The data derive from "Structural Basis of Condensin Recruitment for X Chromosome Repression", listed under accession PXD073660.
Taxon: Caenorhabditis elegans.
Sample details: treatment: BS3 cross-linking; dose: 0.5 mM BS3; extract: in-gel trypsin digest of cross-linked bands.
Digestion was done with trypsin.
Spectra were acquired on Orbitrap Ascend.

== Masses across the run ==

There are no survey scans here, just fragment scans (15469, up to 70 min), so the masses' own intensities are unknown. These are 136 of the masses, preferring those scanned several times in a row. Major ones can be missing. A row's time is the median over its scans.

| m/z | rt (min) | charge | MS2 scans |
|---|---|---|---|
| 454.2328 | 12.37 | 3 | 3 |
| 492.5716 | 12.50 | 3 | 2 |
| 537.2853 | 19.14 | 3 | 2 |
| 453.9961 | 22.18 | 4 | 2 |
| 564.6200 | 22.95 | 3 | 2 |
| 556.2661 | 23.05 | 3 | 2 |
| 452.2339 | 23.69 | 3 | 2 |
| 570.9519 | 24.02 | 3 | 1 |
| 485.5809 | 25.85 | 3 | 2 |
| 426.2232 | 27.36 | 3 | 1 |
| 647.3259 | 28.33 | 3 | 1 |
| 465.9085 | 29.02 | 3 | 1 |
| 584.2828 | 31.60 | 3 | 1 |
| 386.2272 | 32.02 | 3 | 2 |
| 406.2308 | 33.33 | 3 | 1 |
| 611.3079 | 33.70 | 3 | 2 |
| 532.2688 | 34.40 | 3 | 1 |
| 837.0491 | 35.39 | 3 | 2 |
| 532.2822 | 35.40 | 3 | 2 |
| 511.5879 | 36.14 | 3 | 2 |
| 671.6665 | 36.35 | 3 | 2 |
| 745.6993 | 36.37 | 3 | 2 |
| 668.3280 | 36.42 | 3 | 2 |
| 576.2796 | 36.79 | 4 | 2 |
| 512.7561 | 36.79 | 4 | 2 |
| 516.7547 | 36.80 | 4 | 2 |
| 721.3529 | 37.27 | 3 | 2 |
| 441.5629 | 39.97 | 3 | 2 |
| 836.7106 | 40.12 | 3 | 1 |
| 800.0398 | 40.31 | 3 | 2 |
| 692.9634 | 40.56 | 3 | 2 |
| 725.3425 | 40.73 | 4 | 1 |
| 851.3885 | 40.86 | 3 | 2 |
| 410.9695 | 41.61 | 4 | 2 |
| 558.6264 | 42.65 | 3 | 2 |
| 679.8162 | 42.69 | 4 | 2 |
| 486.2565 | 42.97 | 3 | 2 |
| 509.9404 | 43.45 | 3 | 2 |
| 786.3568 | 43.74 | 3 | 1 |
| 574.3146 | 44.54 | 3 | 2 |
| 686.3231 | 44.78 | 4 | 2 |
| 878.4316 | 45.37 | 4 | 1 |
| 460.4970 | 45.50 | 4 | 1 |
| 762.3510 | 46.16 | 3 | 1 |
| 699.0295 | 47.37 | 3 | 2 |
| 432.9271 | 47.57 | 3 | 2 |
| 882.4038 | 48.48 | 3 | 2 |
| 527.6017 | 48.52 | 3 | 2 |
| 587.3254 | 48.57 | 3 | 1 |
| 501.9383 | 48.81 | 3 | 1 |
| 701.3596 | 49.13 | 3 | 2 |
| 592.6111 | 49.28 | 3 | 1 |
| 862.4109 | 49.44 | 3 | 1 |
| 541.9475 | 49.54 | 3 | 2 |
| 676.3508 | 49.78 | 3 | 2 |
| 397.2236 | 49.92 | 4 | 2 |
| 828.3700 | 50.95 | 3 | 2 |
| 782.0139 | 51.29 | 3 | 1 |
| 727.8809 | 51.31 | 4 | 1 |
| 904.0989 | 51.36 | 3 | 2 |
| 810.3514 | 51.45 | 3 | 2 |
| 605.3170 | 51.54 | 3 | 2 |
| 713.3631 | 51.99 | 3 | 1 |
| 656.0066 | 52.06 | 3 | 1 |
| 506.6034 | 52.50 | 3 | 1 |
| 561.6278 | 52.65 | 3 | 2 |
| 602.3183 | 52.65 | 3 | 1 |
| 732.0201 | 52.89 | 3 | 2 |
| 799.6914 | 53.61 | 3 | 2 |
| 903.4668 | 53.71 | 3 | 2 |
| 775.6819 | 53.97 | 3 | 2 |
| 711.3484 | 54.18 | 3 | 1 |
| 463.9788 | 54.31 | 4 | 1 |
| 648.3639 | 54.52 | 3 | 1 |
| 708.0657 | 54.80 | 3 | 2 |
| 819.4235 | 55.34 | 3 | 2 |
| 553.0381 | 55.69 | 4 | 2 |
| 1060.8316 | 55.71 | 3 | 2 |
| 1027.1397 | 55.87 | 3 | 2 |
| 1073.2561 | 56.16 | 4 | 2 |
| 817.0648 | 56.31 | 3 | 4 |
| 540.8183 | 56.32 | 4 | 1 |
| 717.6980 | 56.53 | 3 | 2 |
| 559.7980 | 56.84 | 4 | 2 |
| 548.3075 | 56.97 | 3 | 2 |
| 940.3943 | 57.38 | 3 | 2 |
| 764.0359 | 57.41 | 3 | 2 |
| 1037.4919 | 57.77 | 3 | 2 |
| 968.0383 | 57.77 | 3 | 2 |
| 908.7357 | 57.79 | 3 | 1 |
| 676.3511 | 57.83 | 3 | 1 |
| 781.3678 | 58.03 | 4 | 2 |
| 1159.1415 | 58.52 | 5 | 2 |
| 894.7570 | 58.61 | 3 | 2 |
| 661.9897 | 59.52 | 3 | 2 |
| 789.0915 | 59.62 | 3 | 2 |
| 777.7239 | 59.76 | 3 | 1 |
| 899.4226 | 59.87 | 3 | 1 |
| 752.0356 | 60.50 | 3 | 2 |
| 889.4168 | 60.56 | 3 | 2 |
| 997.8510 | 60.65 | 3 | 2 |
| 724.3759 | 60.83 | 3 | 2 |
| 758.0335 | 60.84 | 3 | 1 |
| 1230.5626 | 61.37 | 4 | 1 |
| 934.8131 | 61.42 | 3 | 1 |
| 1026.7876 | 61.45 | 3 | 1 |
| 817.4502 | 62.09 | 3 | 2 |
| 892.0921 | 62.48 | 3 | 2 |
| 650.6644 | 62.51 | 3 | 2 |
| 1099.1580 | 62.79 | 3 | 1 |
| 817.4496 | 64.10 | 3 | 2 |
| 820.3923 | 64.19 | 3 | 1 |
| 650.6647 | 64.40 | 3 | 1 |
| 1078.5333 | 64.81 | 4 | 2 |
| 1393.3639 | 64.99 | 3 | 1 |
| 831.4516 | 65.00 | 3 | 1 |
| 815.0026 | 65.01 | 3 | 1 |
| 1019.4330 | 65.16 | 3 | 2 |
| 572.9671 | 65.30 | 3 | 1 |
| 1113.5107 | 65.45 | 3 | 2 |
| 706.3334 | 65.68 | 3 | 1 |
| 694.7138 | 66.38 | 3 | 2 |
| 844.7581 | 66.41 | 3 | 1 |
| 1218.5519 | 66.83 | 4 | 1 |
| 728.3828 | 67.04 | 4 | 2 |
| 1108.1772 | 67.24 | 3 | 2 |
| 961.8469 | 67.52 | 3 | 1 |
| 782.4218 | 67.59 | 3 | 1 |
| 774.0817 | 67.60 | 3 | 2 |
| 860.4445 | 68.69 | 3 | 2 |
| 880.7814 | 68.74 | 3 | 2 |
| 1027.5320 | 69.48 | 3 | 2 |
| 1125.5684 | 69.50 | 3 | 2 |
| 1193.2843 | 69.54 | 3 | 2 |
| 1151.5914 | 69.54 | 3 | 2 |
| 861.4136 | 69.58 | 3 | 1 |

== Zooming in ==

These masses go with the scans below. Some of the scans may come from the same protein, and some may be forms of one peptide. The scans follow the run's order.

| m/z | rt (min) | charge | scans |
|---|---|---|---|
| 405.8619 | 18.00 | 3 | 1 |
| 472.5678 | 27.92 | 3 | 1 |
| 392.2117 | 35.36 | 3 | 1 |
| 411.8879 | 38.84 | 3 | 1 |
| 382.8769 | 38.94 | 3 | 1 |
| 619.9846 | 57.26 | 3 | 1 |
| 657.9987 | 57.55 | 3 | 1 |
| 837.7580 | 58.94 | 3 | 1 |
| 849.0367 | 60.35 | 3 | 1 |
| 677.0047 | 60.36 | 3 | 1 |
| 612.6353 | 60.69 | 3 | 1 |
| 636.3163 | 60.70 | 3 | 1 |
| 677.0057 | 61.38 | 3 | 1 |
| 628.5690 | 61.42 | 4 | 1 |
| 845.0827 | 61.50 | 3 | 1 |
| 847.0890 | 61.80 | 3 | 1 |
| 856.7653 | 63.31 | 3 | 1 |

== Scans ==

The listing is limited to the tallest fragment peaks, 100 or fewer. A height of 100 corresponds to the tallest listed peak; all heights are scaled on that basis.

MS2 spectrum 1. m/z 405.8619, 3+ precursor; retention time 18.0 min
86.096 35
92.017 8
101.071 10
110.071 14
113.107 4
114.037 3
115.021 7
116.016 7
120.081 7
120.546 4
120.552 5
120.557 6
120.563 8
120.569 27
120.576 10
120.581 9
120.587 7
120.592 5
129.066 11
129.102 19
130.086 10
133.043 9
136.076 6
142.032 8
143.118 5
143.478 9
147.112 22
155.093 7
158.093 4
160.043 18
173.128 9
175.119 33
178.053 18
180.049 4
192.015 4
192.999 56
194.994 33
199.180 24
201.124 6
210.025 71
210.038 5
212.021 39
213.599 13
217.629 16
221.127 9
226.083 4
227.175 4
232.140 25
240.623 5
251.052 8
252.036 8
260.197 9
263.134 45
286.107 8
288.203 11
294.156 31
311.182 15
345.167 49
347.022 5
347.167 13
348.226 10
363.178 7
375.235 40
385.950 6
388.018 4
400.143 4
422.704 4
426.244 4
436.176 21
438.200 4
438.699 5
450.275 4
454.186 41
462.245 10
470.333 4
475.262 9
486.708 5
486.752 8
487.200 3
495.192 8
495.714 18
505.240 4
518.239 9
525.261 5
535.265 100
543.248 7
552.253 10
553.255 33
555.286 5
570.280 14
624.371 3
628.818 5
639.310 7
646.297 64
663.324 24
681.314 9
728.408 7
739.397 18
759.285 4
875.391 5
Matches:
#1 HK[+27.9949]C[+57.0215]VQC[+57.0215]SIR	good
Peaks accounted for:
immonium L/I	86.096
immonium Q	101.071
immonium H	110.071
immonium C(cam)	133.043
y1-NH3	158.093
y1	175.119
y2	288.203
b2	294.156
y3	375.235
b3-H2O	436.176
b3	454.186
y4-NH3	518.239
a4	525.261
y4	535.265
b4	553.255
y5-NH3	646.297
y5	663.324
b5	681.314

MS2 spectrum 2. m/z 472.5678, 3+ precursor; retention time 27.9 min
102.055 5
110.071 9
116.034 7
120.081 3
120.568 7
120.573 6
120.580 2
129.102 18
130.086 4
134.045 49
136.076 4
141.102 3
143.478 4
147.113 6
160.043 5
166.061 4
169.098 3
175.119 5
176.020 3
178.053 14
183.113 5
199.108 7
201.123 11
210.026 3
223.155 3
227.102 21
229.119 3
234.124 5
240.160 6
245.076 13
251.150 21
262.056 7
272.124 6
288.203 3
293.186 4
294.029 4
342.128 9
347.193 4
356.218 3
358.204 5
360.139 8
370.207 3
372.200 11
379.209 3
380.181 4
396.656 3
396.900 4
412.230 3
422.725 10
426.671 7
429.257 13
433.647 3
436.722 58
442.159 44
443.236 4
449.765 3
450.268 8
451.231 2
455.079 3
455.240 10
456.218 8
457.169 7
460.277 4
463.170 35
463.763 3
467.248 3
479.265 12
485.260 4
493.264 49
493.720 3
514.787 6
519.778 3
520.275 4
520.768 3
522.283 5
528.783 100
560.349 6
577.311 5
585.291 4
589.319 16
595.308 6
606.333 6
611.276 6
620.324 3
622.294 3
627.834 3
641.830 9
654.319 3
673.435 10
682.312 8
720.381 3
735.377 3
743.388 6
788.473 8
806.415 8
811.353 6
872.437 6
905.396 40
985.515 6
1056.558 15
Matches:
#1 LHQNLHELAPED	firm
Peaks accounted for:
immonium E	102.055
immonium H	110.071
y1-H2O	116.034
y1	134.045
internal AP-CO	141.102
internal AP	169.098
internal PE-CO	199.108
a2	223.155
internal PE	227.102
y2-H2O	245.076
b2	251.150
y3-H2O	342.128
y3	360.139
b6²⁺	372.200
b3	379.209
b7²⁺	436.722
internal HELA	451.231
b8²⁺	493.264
b9-H2O²⁺	519.778
b9-H2O²⁺ isotope	520.275
b9²⁺	528.783
b10²⁺	577.311
b5	606.333
b11²⁺	641.830
b6	743.388
b7	872.437
b8	985.515
b9	1056.558

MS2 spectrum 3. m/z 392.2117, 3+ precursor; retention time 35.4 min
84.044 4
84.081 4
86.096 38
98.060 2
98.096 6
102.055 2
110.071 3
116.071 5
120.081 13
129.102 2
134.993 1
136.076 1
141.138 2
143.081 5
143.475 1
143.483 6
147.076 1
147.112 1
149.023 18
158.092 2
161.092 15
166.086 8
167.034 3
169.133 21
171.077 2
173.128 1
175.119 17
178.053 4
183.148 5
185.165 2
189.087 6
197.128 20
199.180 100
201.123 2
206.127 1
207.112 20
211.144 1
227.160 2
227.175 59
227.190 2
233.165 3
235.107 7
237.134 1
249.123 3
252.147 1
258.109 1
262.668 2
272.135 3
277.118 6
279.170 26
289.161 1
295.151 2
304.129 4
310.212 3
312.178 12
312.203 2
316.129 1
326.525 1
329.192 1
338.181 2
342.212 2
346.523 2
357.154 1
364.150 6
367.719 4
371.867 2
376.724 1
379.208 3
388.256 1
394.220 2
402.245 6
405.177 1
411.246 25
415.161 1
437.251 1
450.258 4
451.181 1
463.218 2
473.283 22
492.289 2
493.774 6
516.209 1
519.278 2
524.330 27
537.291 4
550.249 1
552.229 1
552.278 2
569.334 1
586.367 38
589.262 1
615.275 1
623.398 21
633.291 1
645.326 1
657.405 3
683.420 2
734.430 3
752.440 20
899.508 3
Matches:
#1 TSSFEVIVHR	firm
Peaks accounted for:
immonium E-H2O	84.044
immonium L/I	86.096
immonium E	102.055
immonium H	110.071
immonium F	120.081
y1-NH3	158.092
a2	161.092
b2-H2O	171.077
y1	175.119
b2	189.087
y3²⁺	206.127
b3-H2O	258.109
y4²⁺	262.668
y2-NH3	295.151
y2	312.178
y5²⁺	312.203
internal SFE	364.150
y6-H2O²⁺	367.719
y6²⁺	376.724
y3-NH3	394.220
b4-H2O	405.177
y3	411.246
y7²⁺	450.258
internal SSFE	451.181
internal SFEV	463.218
y8²⁺	493.774
y4	524.330
y9²⁺	537.291
b5	552.229
y5	623.398
b6-H2O	633.291
y6-H2O	734.430
y6	752.440
y7	899.508

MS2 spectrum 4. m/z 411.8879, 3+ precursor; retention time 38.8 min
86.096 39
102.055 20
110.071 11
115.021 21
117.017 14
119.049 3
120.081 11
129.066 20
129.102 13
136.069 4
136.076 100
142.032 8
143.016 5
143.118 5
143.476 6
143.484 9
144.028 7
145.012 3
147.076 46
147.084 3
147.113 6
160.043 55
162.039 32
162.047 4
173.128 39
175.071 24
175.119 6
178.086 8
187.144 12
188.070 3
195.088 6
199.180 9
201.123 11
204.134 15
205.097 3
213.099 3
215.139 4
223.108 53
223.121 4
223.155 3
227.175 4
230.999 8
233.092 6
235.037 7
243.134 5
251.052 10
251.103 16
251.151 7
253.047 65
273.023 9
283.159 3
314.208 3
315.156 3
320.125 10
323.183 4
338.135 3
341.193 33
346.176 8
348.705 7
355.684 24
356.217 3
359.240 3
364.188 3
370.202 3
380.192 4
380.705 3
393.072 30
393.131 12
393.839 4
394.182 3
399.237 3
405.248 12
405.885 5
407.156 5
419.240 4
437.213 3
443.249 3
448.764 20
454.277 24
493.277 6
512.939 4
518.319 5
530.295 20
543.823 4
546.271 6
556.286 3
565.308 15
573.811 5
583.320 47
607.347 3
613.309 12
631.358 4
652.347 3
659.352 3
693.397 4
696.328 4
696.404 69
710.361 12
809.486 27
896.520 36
Matches:
#1 SSYSLLELHGK	firm
Peaks accounted for:
immonium L/I	86.096
immonium E	102.055
immonium H	110.071
y1-H2O	129.102
immonium Y	136.076
a2	147.076
y1	147.113
internal SL-CO	173.128
b2	175.071
internal HG	195.088
internal LL-CO	199.180
internal SL	201.123
y2	204.134
internal LE-CO	215.139
internal SY-CO	223.108
internal LH-CO	223.155
internal LL	227.175
internal SY-H2O	233.092
internal LE	243.134
internal SY	251.103
internal LH	251.151
y5-H2O²⁺	283.159
internal SLL	314.208
b3-H2O	320.125
y3-H2O	323.183
b3	338.135
y3	341.193
internal YSL-H2O	346.176
y6²⁺	348.705
internal LLE	356.217
internal YSL	364.188
internal ELH	380.192
y7²⁺	405.248
precursor-H2O³⁺	405.885
b4-H2O	407.156
internal ELHG	437.213
internal SLLE	443.249
y8²⁺	448.764
y4	454.277
internal LELH	493.277
y9²⁺	530.295
y5-H2O	565.308
y10²⁺	573.811
y5	583.320
y6	696.404
y7	809.486
y8	896.520

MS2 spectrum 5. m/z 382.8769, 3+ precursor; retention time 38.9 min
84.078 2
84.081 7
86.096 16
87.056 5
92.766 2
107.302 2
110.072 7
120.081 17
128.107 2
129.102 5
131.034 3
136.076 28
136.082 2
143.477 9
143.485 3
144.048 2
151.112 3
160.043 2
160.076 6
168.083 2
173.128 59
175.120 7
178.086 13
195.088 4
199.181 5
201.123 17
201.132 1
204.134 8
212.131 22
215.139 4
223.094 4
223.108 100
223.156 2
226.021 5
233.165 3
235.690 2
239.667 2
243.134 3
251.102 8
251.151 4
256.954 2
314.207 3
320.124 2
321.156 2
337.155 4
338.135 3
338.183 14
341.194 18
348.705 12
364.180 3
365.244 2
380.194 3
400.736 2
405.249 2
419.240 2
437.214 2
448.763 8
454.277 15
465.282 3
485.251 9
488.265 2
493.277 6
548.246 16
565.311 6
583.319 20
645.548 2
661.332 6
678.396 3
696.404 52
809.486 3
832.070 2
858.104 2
Relative to scan 4, this peptide measures about 87.03 Da lighter. The peaks in common include that scan's y3, y4, y5, y6, y6²⁺, y7, y7²⁺ and y8²⁺. Moved by the same mass: scan 4's b3 to 251.102 (b2 here).
Matches:
#1 SYSLLELHGK	firm
Peaks accounted for:
immonium K-NH3	84.081
immonium L/I	86.096
immonium H	110.072
y1-H2O	129.102
immonium Y	136.076
internal SL-CO	173.128
internal HG	195.088
internal SL	201.123
y2	204.134
internal LE-CO	215.139
a2	223.108
internal LH-CO	223.156
internal LE	243.134
b2	251.102
internal LH	251.151
internal SLL	314.207
b3-H2O	320.124
b3	338.135
y3	341.194
y6²⁺	348.705
internal ELH	380.194
y7²⁺	405.249
internal ELHG	437.214
y8²⁺	448.763
y4	454.277
internal LELH	493.277
y5-H2O	565.311
y5	583.319
y6-H2O	678.396
y6	696.404
y7	809.486

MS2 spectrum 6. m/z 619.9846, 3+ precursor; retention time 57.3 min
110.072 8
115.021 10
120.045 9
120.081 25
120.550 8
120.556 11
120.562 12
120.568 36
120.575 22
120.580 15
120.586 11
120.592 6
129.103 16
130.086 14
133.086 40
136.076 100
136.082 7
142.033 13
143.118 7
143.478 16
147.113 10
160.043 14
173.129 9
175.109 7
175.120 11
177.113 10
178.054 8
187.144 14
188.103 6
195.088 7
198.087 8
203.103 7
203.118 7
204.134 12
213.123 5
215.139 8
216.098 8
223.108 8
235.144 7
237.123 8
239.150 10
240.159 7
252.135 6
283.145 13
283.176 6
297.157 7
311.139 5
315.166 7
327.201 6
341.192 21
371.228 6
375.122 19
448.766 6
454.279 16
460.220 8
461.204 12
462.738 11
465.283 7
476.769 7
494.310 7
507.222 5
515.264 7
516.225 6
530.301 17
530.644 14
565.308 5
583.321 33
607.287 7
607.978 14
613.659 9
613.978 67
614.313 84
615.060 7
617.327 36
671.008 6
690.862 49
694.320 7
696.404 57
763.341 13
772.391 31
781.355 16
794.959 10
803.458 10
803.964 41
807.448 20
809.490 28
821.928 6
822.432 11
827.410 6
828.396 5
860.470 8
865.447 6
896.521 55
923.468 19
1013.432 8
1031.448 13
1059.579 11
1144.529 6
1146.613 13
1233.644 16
Relative to scan 4, the neutral mass is about 624.29 Da heavier. Recurring here: that scan's y3, y4, y5, y6, y7, y8, y8²⁺ and y9²⁺.
Matches:
#1 QSVYFSSYSLLELHGK	firm
Peaks accounted for:
immonium H	110.072
immonium F	120.081
y1-H2O	129.103
y1-NH3	130.086
immonium Y	136.076
y1	147.113
a2	188.103
internal HG	195.088
b2-H2O	198.087
y2	204.134
b2	216.098
internal YF-CO	283.145
b3-H2O	297.157
internal YF	311.139
b3	315.166
y3	341.192
y8²⁺	448.766
y4	454.279
b4-H2O	460.220
b4-NH3	461.204
y13³⁺	515.264
y9²⁺	530.301
y5-H2O	565.308
y5	583.321
b5-H2O	607.287
precursor-H2O³⁺	613.978
precursor-NH3³⁺	614.313
y11²⁺	617.327
y12²⁺	690.862
b6-H2O	694.320
y6	696.404
y13²⁺	772.391
b7-H2O	781.355
y7	809.490
y14²⁺	821.928
y14²⁺ isotope	822.432
y15²⁺	865.447
y8	896.521
b9-H2O	1031.448
y9	1059.579
b10-H2O	1144.529
y10	1146.613
y11	1233.644

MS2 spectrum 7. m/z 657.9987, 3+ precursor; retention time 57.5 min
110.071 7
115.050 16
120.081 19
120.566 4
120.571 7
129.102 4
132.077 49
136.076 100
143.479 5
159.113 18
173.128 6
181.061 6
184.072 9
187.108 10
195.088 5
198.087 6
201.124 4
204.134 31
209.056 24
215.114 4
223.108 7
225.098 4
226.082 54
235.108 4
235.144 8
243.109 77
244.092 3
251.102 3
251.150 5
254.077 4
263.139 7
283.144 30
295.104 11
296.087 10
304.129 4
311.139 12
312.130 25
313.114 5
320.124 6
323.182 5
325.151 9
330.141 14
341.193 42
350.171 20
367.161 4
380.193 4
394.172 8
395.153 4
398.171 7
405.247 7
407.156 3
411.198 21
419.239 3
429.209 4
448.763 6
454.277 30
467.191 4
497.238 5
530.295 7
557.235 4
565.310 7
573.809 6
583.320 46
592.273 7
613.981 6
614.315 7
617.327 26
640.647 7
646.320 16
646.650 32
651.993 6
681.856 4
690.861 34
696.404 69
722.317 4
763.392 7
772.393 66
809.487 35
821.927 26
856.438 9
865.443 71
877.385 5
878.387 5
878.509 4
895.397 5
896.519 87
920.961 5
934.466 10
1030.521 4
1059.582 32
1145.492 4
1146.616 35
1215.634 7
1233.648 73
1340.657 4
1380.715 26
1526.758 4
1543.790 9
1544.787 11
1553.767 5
Against scan 6, this peptide measures about 114.04 Da heavier. The peaks in common include that scan's y9²⁺, y10, y11, y11²⁺, y12²⁺, y13²⁺, y14²⁺ and y15²⁺. Shifted by that mass: scan 6's b2 to 330.141 (b3 here), b3 to 429.209 (b4 here).
Matches:
#1 NQSVYFSSYSLLELHGK	firm
Peaks accounted for:
immonium H	110.071
immonium F	120.081
y1-H2O	129.102
immonium Y	136.076
internal SL-CO	173.128
y2-NH3	187.108
internal HG	195.088
internal SL	201.124
y2	204.134
a2	215.114
internal SY-CO	223.108
b2-H2O	225.098
b2-NH3	226.082
internal FS	235.108
internal VY-CO	235.144
b2	243.109
internal SY	251.102
internal LH	251.150
internal VY	263.139
internal YF-CO	283.144
internal YF	311.139
b3-H2O	312.130
b3-NH3	313.114
y3-H2O	323.182
b3	330.141
y3	341.193
internal SVY	350.171
internal ELH	380.193
internal YFS	398.171
y7²⁺	405.247
b4-H2O	411.198
b4	429.209
y8²⁺	448.763
y4	454.277
internal SVYF	497.238
y9²⁺	530.295
y5-H2O	565.310
y10²⁺	573.809
y5	583.320
b5	592.273
y11²⁺	617.327
precursor-H2O³⁺	651.993
y12-H2O²⁺	681.856
y12²⁺	690.861
y6	696.404
b6-NH3	722.317
y13-H2O²⁺	763.392
y13²⁺	772.393
y7	809.487
y14²⁺	821.927
y15-H2O²⁺	856.438
y15²⁺	865.443
y8-H2O	878.509
b8-H2O	895.397
y8	896.519
y16-NH3²⁺	920.961
y9	1059.582
b10-H2O	1145.492
y10	1146.616
y11-H2O	1215.634
y11	1233.648
y12	1380.715
y13-NH3	1526.758
y13	1543.790
y13 isotope	1544.787

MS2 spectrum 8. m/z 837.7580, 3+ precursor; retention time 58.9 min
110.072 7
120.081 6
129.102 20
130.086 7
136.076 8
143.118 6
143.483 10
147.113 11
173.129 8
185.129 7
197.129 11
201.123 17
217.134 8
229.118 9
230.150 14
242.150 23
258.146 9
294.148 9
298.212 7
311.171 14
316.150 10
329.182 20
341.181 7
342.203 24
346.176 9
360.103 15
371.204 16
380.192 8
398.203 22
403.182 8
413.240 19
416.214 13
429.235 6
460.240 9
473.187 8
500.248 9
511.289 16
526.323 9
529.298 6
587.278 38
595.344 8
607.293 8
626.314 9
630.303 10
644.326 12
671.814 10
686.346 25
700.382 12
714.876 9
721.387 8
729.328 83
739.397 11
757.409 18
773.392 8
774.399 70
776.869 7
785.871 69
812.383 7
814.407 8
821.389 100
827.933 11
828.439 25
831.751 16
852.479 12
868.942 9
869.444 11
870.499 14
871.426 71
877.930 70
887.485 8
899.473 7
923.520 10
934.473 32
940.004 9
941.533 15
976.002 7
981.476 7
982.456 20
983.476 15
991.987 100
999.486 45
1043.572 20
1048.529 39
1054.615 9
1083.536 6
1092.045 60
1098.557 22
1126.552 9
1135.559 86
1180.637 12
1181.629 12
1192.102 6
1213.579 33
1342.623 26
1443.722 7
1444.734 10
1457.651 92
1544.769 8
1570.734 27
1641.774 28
Matches:
#1 AGLSSIDLLALDEDVQGQVSESHK	firm
Peaks accounted for:
immonium H	110.072
y1-H2O	129.102
y1-NH3	130.086
y1	147.113
internal LS-CO	173.129
internal LA	185.129
internal LS	201.123
internal ID	229.118
b3	242.150
internal GLS	258.146
internal LLA	298.212
b4-H2O	311.171
internal SID	316.150
b4	329.182
internal IDL	342.203
internal DED	360.103
y3	371.204
b5-H2O	398.203
internal SSID	403.182
internal DLLA	413.240
b5	416.214
internal SIDL	429.235
internal LDED	473.187
y4	500.248
b6-H2O	511.289
b6	529.298
y5	587.278
y11²⁺	607.293
b7-H2O	626.314
b7	644.326
y12²⁺	671.814
y6	686.346
y13²⁺	729.328
b8-H2O	739.397
b8	757.409
y14-H2O²⁺	776.869
y14²⁺	785.871
y15-H2O²⁺	812.383
y7	814.407
y15²⁺	821.389
precursor-H2O³⁺	831.751
b9-H2O	852.479
b9	870.499
y8	871.426
y16²⁺	877.930
b10-H2O	923.520
y17²⁺	934.473
b10	941.533
y9-H2O	981.476
y9-NH3	982.456
y18-NH3²⁺	983.476
y18²⁺	991.987
y9	999.486
y19²⁺	1048.529
b11	1054.615
y20-NH3²⁺	1083.536
y20²⁺	1092.045
y10	1098.557
y21-H2O²⁺	1126.552
y21²⁺	1135.559
y22²⁺	1192.102
y11	1213.579
y12	1342.623
y13	1457.651
y14	1570.734
y15	1641.774

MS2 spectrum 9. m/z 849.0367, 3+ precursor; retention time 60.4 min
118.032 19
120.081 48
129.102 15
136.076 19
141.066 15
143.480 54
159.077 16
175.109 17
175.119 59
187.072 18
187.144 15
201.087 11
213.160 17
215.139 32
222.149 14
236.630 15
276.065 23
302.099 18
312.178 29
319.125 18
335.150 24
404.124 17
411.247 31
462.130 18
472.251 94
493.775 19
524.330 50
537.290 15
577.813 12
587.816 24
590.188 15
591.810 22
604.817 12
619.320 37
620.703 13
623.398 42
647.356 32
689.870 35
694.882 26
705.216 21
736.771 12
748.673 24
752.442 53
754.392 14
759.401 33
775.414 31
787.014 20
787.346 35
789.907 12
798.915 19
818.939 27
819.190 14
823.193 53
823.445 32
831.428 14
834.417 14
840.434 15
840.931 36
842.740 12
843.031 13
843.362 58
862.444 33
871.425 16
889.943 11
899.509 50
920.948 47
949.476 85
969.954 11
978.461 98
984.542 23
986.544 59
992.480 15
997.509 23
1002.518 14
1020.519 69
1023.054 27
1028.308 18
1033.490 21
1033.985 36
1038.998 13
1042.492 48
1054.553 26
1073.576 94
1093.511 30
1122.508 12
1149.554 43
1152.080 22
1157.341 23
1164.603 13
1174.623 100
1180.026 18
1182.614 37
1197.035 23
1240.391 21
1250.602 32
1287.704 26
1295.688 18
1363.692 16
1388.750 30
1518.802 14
Against scan 3, this peptide measures about 1370.47 Da heavier. Recurring here: scan 3's y2, y3, y4, y5, y6, y7, y8²⁺ and y9²⁺.
Matches:
#1 ADDC[+57.0215]QDC[+57.0215]YETLTSSFEVIVHR	firm
Peaks accounted for:
immonium F	120.081
immonium Y	136.076
a2	159.077
y1	175.119
b2	187.072
internal TL-CO	187.144
internal VI	213.160
internal TL	215.139
internal DC[+57.0215]	276.065
b3	302.099
y2	312.178
internal DC[+57.0215]Q	404.124
y3	411.247
b4	462.130
y8²⁺	493.775
y4	524.330
y9²⁺	537.290
y10²⁺	587.816
b5	590.188
y5	623.398
y12²⁺	694.882
b6	705.216
y18³⁺	748.673
y6	752.442
y13²⁺	759.401
y19³⁺	787.014
y19³⁺ isotope	787.346
y14²⁺	840.931
precursor-H2O³⁺	843.031
precursor-NH3³⁺	843.362
y7	899.509
y15²⁺	920.948
y16-NH3²⁺	969.954
y16²⁺	978.461
y8	986.544
b8	1028.308
y17-H2O²⁺	1033.490
y17-NH3²⁺	1033.985
y17²⁺	1042.492
y9	1073.576
y18²⁺	1122.508
b9	1157.341
y10	1174.623
y19²⁺	1180.026
b10-H2O	1240.391
y11	1287.704
y12	1388.750

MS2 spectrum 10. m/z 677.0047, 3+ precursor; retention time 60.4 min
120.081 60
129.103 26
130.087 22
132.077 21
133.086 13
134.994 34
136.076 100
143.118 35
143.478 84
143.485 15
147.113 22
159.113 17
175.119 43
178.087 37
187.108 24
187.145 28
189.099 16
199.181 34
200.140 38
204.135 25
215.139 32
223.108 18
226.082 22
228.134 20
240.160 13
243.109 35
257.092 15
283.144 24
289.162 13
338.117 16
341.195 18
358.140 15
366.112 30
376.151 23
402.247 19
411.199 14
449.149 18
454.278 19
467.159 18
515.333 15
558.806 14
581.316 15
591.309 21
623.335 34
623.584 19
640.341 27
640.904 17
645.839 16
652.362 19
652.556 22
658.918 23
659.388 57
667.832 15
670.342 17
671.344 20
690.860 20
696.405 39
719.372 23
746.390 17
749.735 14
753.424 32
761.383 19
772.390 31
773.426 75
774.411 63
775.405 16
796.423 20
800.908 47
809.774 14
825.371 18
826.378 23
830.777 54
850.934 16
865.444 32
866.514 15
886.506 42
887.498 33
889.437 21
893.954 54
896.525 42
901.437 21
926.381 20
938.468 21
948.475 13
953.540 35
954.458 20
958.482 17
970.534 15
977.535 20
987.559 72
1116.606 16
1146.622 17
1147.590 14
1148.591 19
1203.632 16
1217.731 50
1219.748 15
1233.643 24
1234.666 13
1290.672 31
Against scan 7, the neutral mass is about 57.02 Da heavier. Recurring here: that scan's b2, y2, y3 and y4. Shifted by that mass: that scan's y5 to 640.341, y6 to 753.424, y7 to 866.514, y8 to 953.540, y9 to 1116.606.
Matches:
#1 NQSVYFSSYSLLE[+57.0215]LHGK	good
Peaks accounted for:
immonium F	120.081
y1-H2O	129.103
y1-NH3	130.087
immonium Y	136.076
y1	147.113
y2-NH3	187.108
y2	204.135
b2-NH3	226.082
b2	243.109
y3	341.195
b4-H2O	411.199
y4	454.278
y9²⁺	558.806
y5	640.341
y11²⁺	645.839
y12²⁺	719.372
y6	753.424
y13²⁺	800.908
b7	826.378
y7	866.514
y15²⁺	893.954
y8	953.540
y9	1116.606
y10	1203.632
y11	1290.672

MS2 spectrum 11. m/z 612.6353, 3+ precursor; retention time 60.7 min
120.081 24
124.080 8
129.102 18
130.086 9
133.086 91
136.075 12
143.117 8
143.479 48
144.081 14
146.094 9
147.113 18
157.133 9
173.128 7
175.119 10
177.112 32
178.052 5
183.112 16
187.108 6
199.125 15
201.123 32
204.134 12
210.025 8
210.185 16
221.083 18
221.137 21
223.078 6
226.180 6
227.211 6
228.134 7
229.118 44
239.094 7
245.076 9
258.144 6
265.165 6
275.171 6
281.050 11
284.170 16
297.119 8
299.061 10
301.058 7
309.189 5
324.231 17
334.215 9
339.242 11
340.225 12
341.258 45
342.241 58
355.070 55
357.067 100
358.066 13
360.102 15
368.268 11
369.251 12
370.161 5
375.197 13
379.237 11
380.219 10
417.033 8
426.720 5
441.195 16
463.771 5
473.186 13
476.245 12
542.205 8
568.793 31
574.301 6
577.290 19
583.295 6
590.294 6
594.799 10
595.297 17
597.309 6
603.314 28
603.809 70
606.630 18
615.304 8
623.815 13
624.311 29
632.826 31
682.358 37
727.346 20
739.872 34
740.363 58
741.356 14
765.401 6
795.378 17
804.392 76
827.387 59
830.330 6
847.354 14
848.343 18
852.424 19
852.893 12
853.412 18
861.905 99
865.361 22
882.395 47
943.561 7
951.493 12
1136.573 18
Matches:
#1 LDEDVQGQVSESHKHK	firm
Peaks accounted for:
y1-H2O	129.102
y1-NH3	130.086
y1	147.113
a2	201.123
b2	229.118
y4²⁺	275.171
y2	284.170
internal DED	360.102
y7²⁺	426.720
b4	473.186
y8²⁺	476.245
y10²⁺	568.793
precursor-H2O³⁺	606.630
y11-H2O²⁺	623.815
y11-NH3²⁺	624.311
y11²⁺	632.826
y12²⁺	682.358
y13²⁺	739.872
y6	765.401
y14-H2O²⁺	795.378
y14²⁺	804.392
y7	852.424
y15-H2O²⁺	852.893
y15²⁺	861.905
y8	951.493
y10	1136.573

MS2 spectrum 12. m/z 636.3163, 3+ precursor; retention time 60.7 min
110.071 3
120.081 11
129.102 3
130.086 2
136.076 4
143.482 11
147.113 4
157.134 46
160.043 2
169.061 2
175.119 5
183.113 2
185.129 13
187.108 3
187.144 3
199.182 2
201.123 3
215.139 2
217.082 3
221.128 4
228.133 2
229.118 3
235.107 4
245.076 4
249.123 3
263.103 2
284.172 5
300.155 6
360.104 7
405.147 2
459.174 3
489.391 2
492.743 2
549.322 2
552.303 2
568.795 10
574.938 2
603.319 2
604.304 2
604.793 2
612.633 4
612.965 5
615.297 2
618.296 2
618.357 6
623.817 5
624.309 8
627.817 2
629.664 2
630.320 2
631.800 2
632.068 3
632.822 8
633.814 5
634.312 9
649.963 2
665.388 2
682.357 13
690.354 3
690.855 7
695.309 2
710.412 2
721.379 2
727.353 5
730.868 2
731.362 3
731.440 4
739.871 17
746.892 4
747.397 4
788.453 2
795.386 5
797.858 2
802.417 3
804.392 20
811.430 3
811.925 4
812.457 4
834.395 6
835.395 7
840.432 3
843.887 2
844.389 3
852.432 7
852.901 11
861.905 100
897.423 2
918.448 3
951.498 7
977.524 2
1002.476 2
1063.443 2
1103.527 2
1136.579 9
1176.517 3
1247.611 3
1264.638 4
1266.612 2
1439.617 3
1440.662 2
Relative to scan 11, this peptide measures about 71.04 Da heavier. The peaks in common include scan 11's y8, y10, y10²⁺, y11²⁺, y12²⁺, y13²⁺, y14²⁺ and y15²⁺. Moved by the same mass: scan 11's b2 to 300.155 (b3 here).
Matches:
#1 ALDEDVQGQVSESHKHK	firm
Peaks accounted for:
immonium H	110.071
y1-H2O	129.102
y1-NH3	130.086
y1	147.113
a2	157.134
b2	185.129
internal VS	187.108
internal LD-CO	201.123
internal SE	217.082
internal VQ	228.133
internal LD	229.118
internal DE	245.076
y2	284.172
b3	300.155
internal DED	360.104
internal DEDV	459.174
y4	549.322
y10²⁺	568.795
y15³⁺	574.938
y16³⁺	612.633
y16³⁺ isotope	612.965
y11-H2O²⁺	623.817
y11-NH3²⁺	624.309
y11²⁺	632.822
y12²⁺	682.357
y13-H2O²⁺	730.868
y13-NH3²⁺	731.362
y13²⁺	739.871
y14-H2O²⁺	795.386
y14²⁺	804.392
y7	852.432
y15-H2O²⁺	852.901
y15²⁺	861.905
y16²⁺	918.448
y8	951.498
y10	1136.579
y11-NH3	1247.611
y11	1264.638

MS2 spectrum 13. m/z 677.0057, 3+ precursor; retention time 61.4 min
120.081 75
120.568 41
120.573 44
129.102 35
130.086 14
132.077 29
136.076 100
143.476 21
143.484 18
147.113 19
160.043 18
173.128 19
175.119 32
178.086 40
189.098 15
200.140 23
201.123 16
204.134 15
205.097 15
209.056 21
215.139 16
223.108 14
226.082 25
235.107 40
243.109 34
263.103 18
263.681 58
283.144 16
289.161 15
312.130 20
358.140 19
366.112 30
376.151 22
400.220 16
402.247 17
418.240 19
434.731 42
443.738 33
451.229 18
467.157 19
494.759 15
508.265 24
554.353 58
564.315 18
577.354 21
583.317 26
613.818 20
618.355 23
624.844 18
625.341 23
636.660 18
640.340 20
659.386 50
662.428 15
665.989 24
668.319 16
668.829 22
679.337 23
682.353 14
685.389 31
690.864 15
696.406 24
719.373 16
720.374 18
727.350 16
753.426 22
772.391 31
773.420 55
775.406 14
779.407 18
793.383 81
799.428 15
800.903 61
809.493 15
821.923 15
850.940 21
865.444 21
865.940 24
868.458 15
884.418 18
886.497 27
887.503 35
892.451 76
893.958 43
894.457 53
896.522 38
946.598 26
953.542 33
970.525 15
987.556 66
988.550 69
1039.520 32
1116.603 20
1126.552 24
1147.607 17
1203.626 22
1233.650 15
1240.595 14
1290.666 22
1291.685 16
Same precursor as scan 10. A modification may sit on another residue here, which would move the fragments between the two sites. Shared peaks include scan 10's y6, y8, y9, y10, y11, y12²⁺, y13²⁺ and y15²⁺.
Matches:
#1 NQSVYFSSYSLLELH[+57.0215]GK	tentative
#2 NQSVYFSSYSLLE[+57.0215]LHGK	speculative
Peaks accounted for (top candidate):
immonium F	120.081
y1-H2O	129.102
y1-NH3	130.086
immonium Y	136.076
y1	147.113
y2	204.134
b2-NH3	226.082
b2	243.109
b3-H2O	312.130
y5	640.340
y12²⁺	719.373
y6	753.426
y13²⁺	800.903
y15²⁺	893.958
y15²⁺ isotope	894.457
y8	953.542
y9	1116.603
y10	1203.626
y11	1290.666

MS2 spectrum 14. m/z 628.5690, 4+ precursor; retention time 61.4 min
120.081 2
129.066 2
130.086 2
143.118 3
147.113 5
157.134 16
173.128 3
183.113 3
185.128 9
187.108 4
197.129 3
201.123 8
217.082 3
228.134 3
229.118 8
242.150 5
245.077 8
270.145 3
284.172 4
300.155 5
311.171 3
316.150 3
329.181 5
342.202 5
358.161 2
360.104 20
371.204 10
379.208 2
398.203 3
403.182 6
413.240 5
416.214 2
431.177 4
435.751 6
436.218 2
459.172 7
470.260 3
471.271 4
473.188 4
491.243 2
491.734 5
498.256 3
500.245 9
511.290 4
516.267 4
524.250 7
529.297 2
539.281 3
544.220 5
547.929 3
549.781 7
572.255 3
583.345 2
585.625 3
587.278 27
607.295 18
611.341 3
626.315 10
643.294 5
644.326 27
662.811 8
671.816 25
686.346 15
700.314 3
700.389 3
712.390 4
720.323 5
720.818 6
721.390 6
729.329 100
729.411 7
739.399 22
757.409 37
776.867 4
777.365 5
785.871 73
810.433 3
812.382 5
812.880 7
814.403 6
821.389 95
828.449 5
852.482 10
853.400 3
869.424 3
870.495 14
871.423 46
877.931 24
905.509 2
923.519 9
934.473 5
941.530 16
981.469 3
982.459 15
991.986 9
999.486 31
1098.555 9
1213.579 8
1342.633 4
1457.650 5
The same neutral mass as scan 8, at another charge, but 2 min later. Recurring here: that scan's y12²⁺, y13, y13²⁺, y14²⁺, y15²⁺, y16²⁺, y17²⁺ and y18²⁺.
Matches:
#1 AGLSSIDLLALDEDVQGQVSESHK	firm
Peaks accounted for:
b2	129.066
y1-NH3	130.086
y1	147.113
internal LA-CO	157.134
internal LS-CO	173.128
internal LS-H2O	183.113
internal LA	185.128
internal VS	187.108
internal LS	201.123
internal SE	217.082
internal VQ	228.134
internal ID	229.118
b3	242.150
internal DE	245.077
y2	284.172
internal ALD	300.155
b4-H2O	311.171
internal SID	316.150
b4	329.181
internal IDL	342.202
internal LDE	358.161
internal DED	360.104
y3	371.204
b5-H2O	398.203
internal SSID	403.182
internal DLLA	413.240
b5	416.214
y8²⁺	436.218
internal DEDV	459.172
internal LDED	473.188
y9-H2O²⁺	491.243
y9-NH3²⁺	491.734
y4	500.245
b6-H2O	511.290
y14³⁺	524.250
b6	529.297
y15³⁺	547.929
y10²⁺	549.781
y16³⁺	585.625
y5	587.278
y11²⁺	607.295
b7-H2O	626.315
b7	644.326
y12-H2O²⁺	662.811
y12²⁺	671.816
y6	686.346
y13-H2O²⁺	720.323
y13-NH3²⁺	720.818
y13²⁺	729.329
a8	729.411
b8-H2O	739.399
b8	757.409
y14-H2O²⁺	776.867
y14-NH3²⁺	777.365
y14²⁺	785.871
y15-H2O²⁺	812.382
y15-NH3²⁺	812.880
y7	814.403
y15²⁺	821.389
b9-H2O	852.482
y16-NH3²⁺	869.424
b9	870.495
y8	871.423
y16²⁺	877.931
b10-H2O	923.519
y17²⁺	934.473
b10	941.530
y9-H2O	981.469
y9-NH3	982.459
y18²⁺	991.986
y9	999.486
y10	1098.555
y11	1213.579
y12	1342.633
y13	1457.650

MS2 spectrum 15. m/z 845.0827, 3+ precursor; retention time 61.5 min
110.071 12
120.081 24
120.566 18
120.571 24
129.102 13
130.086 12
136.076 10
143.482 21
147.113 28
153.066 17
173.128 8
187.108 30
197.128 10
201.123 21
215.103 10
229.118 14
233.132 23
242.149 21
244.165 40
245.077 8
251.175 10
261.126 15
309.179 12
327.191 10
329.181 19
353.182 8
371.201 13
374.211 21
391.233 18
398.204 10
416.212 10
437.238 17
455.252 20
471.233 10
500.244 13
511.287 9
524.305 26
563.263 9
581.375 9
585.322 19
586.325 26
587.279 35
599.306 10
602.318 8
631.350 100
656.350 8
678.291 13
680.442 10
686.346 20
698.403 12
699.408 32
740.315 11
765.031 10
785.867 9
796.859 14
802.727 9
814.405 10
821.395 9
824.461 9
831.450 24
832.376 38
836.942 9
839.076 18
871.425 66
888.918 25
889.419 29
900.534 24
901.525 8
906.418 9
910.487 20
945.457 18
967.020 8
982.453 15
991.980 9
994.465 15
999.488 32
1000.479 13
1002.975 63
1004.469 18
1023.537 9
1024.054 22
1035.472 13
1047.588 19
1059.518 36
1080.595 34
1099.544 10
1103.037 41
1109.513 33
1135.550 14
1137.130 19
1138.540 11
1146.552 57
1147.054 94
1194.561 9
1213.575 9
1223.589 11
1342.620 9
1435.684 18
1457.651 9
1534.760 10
Against scan 8, this peptide measures about 21.97 Da heavier. Shared peaks include that scan's y4, y5, y6, y7, y8, y9, y11 and y12. Shifted by that mass, divided by the ion's charge: that scan's y13²⁺ to 740.315, y14²⁺ to 796.859, y15²⁺ to 832.376, y16²⁺ to 888.918, y17²⁺ to 945.457.
Matches:
#1 AGLSSIDLLALDEDVQGQVSESHK with a sodium ion in place of a proton (+21.982 Da) (unlocalised)	good
Peaks accounted for:
immonium H	110.071
y1-H2O	129.102
y1-NH3	130.086
y1	147.113
b3	242.149
b4	329.181
y3	371.201
b5-H2O	398.204
b5	416.212
y4	500.244
b6-H2O	511.287
y5	587.279
y6	686.346
y13²⁺	740.315
y14²⁺	796.859
y7	814.405
y15²⁺	832.376
precursor-H2O³⁺	839.076
y8	871.425
y16²⁺	888.918
y16²⁺ isotope	889.419
y17²⁺	945.457
y9-NH3	982.453
y18-NH3²⁺	994.465
y9	999.488
y18²⁺	1002.975
y19²⁺	1059.518
y20²⁺	1103.037
y21²⁺	1146.552
y21²⁺ isotope	1147.054
y11	1213.575
y12	1342.620
b14	1435.684
b15	1534.760

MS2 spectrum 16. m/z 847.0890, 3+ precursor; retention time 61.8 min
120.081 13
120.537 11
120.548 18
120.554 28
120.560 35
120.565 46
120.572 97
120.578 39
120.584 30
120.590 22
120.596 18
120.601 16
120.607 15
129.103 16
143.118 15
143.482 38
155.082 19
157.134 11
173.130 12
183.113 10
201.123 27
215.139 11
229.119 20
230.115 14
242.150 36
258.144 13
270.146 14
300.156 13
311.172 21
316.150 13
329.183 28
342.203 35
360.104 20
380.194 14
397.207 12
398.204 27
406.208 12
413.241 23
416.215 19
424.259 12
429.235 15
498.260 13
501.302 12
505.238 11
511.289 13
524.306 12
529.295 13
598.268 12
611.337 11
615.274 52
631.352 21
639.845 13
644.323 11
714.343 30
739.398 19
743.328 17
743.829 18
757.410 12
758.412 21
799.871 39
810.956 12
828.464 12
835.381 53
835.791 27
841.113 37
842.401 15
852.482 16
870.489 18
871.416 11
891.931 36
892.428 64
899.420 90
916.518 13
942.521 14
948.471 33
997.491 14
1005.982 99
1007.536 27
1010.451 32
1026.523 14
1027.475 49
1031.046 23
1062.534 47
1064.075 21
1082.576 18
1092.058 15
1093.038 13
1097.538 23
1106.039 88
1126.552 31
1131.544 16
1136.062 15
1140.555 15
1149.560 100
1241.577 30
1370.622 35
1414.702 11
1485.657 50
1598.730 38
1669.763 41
Matches:
#1 AGLSSIDLLALDEDVQGQVS[+27.9949]ESHK	tentative
#2 AGLSSIDLLALDEDVQGQVSES[+27.9949]HK	tentative
Peaks accounted for (top candidate):
y1-H2O	129.103
internal LS-CO	173.130
internal LS-H2O	183.113
internal LS	201.123
internal ID	229.119
b3	242.150
internal GLS	258.144
internal ALD	300.156
b4-H2O	311.172
internal SID	316.150
b4	329.183
internal IDL	342.203
internal DED	360.104
b5-H2O	398.204
internal DLLA	413.241
b5	416.215
internal SIDL	429.235
a6	501.302
y9-H2O²⁺	505.238
b6-H2O	511.289
b6	529.295
y5	615.274
b7	644.323
y6	714.343
b8-H2O	739.398
y13²⁺	743.328
y13²⁺ isotope	743.829
b8	757.410
y14²⁺	799.871
y15²⁺	835.381
y7	842.401
b9-H2O	852.482
b9	870.489
y16²⁺	891.931
y16²⁺ isotope	892.428
y8	899.420
y17²⁺	948.471
y18²⁺	1005.982
y9-NH3	1010.451
y9	1027.475
y19²⁺	1062.534
y20-NH3²⁺	1097.538
y20²⁺	1106.039
y10	1126.552
y21-H2O²⁺	1140.555
y21²⁺	1149.560
y11	1241.577
y12	1370.622
y13	1485.657
y14	1598.730
y15	1669.763

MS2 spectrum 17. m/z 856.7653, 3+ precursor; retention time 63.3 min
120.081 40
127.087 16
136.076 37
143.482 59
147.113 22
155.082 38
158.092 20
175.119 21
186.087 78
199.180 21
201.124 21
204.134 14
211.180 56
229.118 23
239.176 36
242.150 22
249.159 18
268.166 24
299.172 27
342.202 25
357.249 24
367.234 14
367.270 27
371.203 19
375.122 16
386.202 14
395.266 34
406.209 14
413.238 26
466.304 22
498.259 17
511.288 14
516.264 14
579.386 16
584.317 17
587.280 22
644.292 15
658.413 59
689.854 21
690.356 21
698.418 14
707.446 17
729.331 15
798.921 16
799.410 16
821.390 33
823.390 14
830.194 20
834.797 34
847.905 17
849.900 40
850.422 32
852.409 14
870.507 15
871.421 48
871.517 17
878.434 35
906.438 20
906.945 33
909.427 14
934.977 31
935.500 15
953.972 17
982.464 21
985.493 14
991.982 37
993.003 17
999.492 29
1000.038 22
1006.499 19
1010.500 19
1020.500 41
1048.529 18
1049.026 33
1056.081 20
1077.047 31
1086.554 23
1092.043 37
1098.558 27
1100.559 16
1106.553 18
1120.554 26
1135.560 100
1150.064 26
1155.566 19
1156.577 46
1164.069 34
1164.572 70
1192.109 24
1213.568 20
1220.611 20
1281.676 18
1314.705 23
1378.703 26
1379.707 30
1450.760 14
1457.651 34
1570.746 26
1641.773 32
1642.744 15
Relative to scan 8, this peptide measures about 57.02 Da heavier. Shared peaks include that scan's y14, y15, y15²⁺, y18²⁺, y19²⁺, y20²⁺, y21²⁺ and y22²⁺. Moved by the same mass: that scan's b3 to 299.172, b4 to 386.202.
Matches:
#1 [+57.0215]-AGLSSIDLLALDEDVQGQVSESHK	good
Peaks accounted for:
y1	147.113
a2	158.092
b2	186.087
b3	299.172
internal IDL	342.202
y3	371.203
b4	386.202
internal DLLA	413.238
y5	587.280
y13²⁺	729.331
y15²⁺	821.390
y8	871.421
y9-NH3	982.464
y18²⁺	991.982
y9	999.492
y19²⁺	1048.529
y19²⁺ isotope	1049.026
y20²⁺	1092.043
y10	1098.558
y21²⁺	1135.560
y22²⁺	1192.109
y11	1213.568
y23²⁺	1220.611
y13	1457.651
y14	1570.746
y15	1641.773

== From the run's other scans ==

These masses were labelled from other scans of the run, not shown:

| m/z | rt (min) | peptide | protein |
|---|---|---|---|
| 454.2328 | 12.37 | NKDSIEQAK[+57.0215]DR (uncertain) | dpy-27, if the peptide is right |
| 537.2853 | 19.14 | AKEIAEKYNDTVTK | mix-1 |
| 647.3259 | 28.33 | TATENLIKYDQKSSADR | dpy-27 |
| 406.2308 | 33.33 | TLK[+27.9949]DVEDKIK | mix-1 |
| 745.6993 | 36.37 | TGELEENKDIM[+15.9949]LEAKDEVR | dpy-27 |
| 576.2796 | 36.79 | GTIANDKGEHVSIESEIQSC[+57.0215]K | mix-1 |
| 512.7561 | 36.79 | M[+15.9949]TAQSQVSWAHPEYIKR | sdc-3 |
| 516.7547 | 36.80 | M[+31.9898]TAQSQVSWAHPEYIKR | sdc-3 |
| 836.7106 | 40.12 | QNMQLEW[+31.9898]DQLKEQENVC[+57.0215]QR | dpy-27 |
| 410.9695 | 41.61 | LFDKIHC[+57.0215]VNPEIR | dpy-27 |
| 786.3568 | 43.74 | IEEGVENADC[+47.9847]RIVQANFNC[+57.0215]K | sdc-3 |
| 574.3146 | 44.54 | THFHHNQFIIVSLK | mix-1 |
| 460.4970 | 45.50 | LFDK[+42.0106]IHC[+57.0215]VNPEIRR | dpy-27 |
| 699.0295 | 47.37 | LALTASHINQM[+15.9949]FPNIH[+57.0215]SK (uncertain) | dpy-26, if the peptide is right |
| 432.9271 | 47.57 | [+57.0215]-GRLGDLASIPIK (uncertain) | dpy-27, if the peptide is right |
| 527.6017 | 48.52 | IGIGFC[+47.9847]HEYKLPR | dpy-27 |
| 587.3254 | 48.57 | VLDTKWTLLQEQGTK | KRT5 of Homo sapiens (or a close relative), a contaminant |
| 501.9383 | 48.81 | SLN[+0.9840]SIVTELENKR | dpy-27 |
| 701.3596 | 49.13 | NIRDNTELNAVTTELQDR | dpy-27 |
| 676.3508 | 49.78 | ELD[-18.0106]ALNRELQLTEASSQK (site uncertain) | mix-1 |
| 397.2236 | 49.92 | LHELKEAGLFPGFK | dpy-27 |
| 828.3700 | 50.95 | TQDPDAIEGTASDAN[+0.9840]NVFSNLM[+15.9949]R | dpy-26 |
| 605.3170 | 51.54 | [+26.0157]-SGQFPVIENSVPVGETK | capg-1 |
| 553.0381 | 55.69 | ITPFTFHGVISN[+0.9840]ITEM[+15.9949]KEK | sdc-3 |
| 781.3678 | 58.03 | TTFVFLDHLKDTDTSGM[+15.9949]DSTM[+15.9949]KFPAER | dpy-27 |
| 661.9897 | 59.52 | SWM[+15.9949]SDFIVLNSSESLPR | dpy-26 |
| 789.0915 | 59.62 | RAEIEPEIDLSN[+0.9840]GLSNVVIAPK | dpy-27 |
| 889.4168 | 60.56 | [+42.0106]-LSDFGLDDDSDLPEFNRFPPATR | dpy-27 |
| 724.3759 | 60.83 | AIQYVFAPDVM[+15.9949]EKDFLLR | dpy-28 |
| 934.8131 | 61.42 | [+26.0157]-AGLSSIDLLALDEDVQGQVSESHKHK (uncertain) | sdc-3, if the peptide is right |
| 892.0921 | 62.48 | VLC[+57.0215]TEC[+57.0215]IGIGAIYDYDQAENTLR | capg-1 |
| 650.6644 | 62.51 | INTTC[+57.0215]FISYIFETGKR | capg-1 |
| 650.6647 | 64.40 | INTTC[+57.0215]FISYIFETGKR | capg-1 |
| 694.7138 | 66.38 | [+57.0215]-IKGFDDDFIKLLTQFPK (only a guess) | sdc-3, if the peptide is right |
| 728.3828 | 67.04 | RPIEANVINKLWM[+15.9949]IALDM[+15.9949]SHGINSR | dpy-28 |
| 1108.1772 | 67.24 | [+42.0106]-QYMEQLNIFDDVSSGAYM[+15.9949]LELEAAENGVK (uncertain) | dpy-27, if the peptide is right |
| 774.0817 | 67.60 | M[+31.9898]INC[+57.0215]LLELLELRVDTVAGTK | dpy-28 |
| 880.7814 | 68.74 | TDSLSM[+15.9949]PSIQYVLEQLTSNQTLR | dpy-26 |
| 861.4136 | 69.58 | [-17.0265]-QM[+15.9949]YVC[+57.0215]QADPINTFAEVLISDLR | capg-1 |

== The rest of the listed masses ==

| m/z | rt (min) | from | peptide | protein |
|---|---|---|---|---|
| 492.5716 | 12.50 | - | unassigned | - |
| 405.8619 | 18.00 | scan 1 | HK[+27.9949]C[+57.0215]VQC[+57.0215]SIR | sdc-3 |
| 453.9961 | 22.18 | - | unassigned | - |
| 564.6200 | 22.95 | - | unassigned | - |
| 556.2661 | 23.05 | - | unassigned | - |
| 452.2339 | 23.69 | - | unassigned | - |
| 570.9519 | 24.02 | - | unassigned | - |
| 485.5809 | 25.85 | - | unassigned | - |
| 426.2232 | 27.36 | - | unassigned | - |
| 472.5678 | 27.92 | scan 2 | LHQNLHELAPED | sdc-3 |
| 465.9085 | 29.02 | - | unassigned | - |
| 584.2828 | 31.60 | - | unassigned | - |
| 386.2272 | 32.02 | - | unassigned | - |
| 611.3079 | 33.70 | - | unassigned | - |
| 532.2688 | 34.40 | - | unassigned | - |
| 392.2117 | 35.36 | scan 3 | TSSFEVIVHR | sdc-3 |
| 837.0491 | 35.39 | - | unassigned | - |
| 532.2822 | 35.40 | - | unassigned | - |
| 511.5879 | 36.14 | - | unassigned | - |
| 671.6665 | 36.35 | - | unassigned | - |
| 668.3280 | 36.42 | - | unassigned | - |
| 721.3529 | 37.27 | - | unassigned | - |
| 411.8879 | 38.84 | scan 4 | SSYSLLELHGK | sdc-3 |
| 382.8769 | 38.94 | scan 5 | SYSLLELHGK | sdc-3 |
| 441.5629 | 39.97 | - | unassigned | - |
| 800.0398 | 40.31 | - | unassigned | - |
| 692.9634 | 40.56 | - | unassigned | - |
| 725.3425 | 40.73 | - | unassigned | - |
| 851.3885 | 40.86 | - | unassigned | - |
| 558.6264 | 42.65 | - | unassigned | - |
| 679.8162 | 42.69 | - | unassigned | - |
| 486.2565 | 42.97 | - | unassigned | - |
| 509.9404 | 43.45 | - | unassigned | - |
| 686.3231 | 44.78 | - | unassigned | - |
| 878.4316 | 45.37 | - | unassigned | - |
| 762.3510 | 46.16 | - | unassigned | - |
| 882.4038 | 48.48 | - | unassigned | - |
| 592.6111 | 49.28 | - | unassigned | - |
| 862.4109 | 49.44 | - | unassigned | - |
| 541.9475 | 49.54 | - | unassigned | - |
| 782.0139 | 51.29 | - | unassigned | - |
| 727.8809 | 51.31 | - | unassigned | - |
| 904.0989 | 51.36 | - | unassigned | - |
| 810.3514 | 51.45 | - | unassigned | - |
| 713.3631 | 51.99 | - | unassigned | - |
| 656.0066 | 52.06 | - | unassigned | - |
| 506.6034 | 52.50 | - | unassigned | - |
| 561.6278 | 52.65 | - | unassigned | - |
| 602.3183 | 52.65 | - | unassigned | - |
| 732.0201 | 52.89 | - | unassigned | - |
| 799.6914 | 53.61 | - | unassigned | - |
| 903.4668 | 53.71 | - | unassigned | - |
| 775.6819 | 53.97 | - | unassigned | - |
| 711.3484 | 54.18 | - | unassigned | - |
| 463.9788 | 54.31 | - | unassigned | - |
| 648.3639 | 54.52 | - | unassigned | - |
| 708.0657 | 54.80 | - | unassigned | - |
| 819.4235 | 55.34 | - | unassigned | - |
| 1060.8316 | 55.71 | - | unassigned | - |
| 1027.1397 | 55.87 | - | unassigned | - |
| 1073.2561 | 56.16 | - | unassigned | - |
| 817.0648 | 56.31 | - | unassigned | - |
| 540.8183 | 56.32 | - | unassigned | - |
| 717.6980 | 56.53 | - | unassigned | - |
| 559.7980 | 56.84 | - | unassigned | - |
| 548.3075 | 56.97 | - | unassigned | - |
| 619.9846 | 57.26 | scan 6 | QSVYFSSYSLLELHGK | sdc-3 |
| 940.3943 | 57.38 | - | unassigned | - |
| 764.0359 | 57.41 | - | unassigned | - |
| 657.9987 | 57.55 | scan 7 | NQSVYFSSYSLLELHGK | sdc-3 |
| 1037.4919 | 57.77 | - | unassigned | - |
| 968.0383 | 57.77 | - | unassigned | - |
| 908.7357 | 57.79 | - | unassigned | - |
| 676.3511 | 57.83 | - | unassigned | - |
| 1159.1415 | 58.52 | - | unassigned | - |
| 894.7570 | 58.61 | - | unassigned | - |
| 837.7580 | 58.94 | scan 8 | AGLSSIDLLALDEDVQGQVSESHK | sdc-3 |
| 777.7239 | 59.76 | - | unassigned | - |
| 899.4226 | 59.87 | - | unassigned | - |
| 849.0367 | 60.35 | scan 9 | ADDC[+57.0215]QDC[+57.0215]YETLTSSFEVIVHR | sdc-3 |
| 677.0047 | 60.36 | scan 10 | NQSVYFSSYSLLE[+57.0215]LHGK | sdc-3 |
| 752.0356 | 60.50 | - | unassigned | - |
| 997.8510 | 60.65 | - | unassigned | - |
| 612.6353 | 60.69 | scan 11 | LDEDVQGQVSESHKHK | sdc-3 |
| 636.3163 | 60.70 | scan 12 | ALDEDVQGQVSESHKHK | sdc-3 |
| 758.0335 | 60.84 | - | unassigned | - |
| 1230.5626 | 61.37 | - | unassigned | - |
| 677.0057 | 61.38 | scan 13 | NQSVYFSSYSLLELH[+57.0215]GK (uncertain) | sdc-3, if the peptide is right |
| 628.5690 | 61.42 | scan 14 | AGLSSIDLLALDEDVQGQVSESHK | sdc-3 |
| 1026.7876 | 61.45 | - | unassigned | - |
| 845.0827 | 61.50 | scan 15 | AGLSSIDLLALDEDVQGQVSESHK with a sodium ion in place of a proton (+21.982 Da) (unlocalised) | sdc-3 |
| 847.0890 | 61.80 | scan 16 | AGLSSIDLLALDEDVQGQVS[+27.9949]ESHK (site uncertain) | sdc-3 |
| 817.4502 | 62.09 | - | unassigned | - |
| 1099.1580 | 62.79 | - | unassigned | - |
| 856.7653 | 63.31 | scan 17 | [+57.0215]-AGLSSIDLLALDEDVQGQVSESHK | sdc-3 |
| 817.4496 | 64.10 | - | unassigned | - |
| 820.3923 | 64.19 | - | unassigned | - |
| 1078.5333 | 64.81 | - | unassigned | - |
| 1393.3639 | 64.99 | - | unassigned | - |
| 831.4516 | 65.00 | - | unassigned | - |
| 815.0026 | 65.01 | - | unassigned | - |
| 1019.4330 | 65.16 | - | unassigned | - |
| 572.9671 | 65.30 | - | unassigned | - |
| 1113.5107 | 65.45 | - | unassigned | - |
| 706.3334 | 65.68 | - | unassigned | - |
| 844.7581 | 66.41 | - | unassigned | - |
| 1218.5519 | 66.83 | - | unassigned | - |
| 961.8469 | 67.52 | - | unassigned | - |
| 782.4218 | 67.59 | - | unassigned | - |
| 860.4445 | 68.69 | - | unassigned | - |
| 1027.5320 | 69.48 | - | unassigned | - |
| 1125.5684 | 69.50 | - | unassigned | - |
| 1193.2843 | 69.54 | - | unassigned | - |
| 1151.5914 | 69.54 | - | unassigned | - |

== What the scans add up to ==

- Scans 1, 2, 3, 4, 5, 6, 7, 8, 9, 10, 11, 12, 14, 15, 16 and 17: 11 peptides of Zinc finger protein sdc-3 (sdc-3, P34706). These scans cover residues 2054-2136 of its 2150 residues. Scan 13 may belong here too.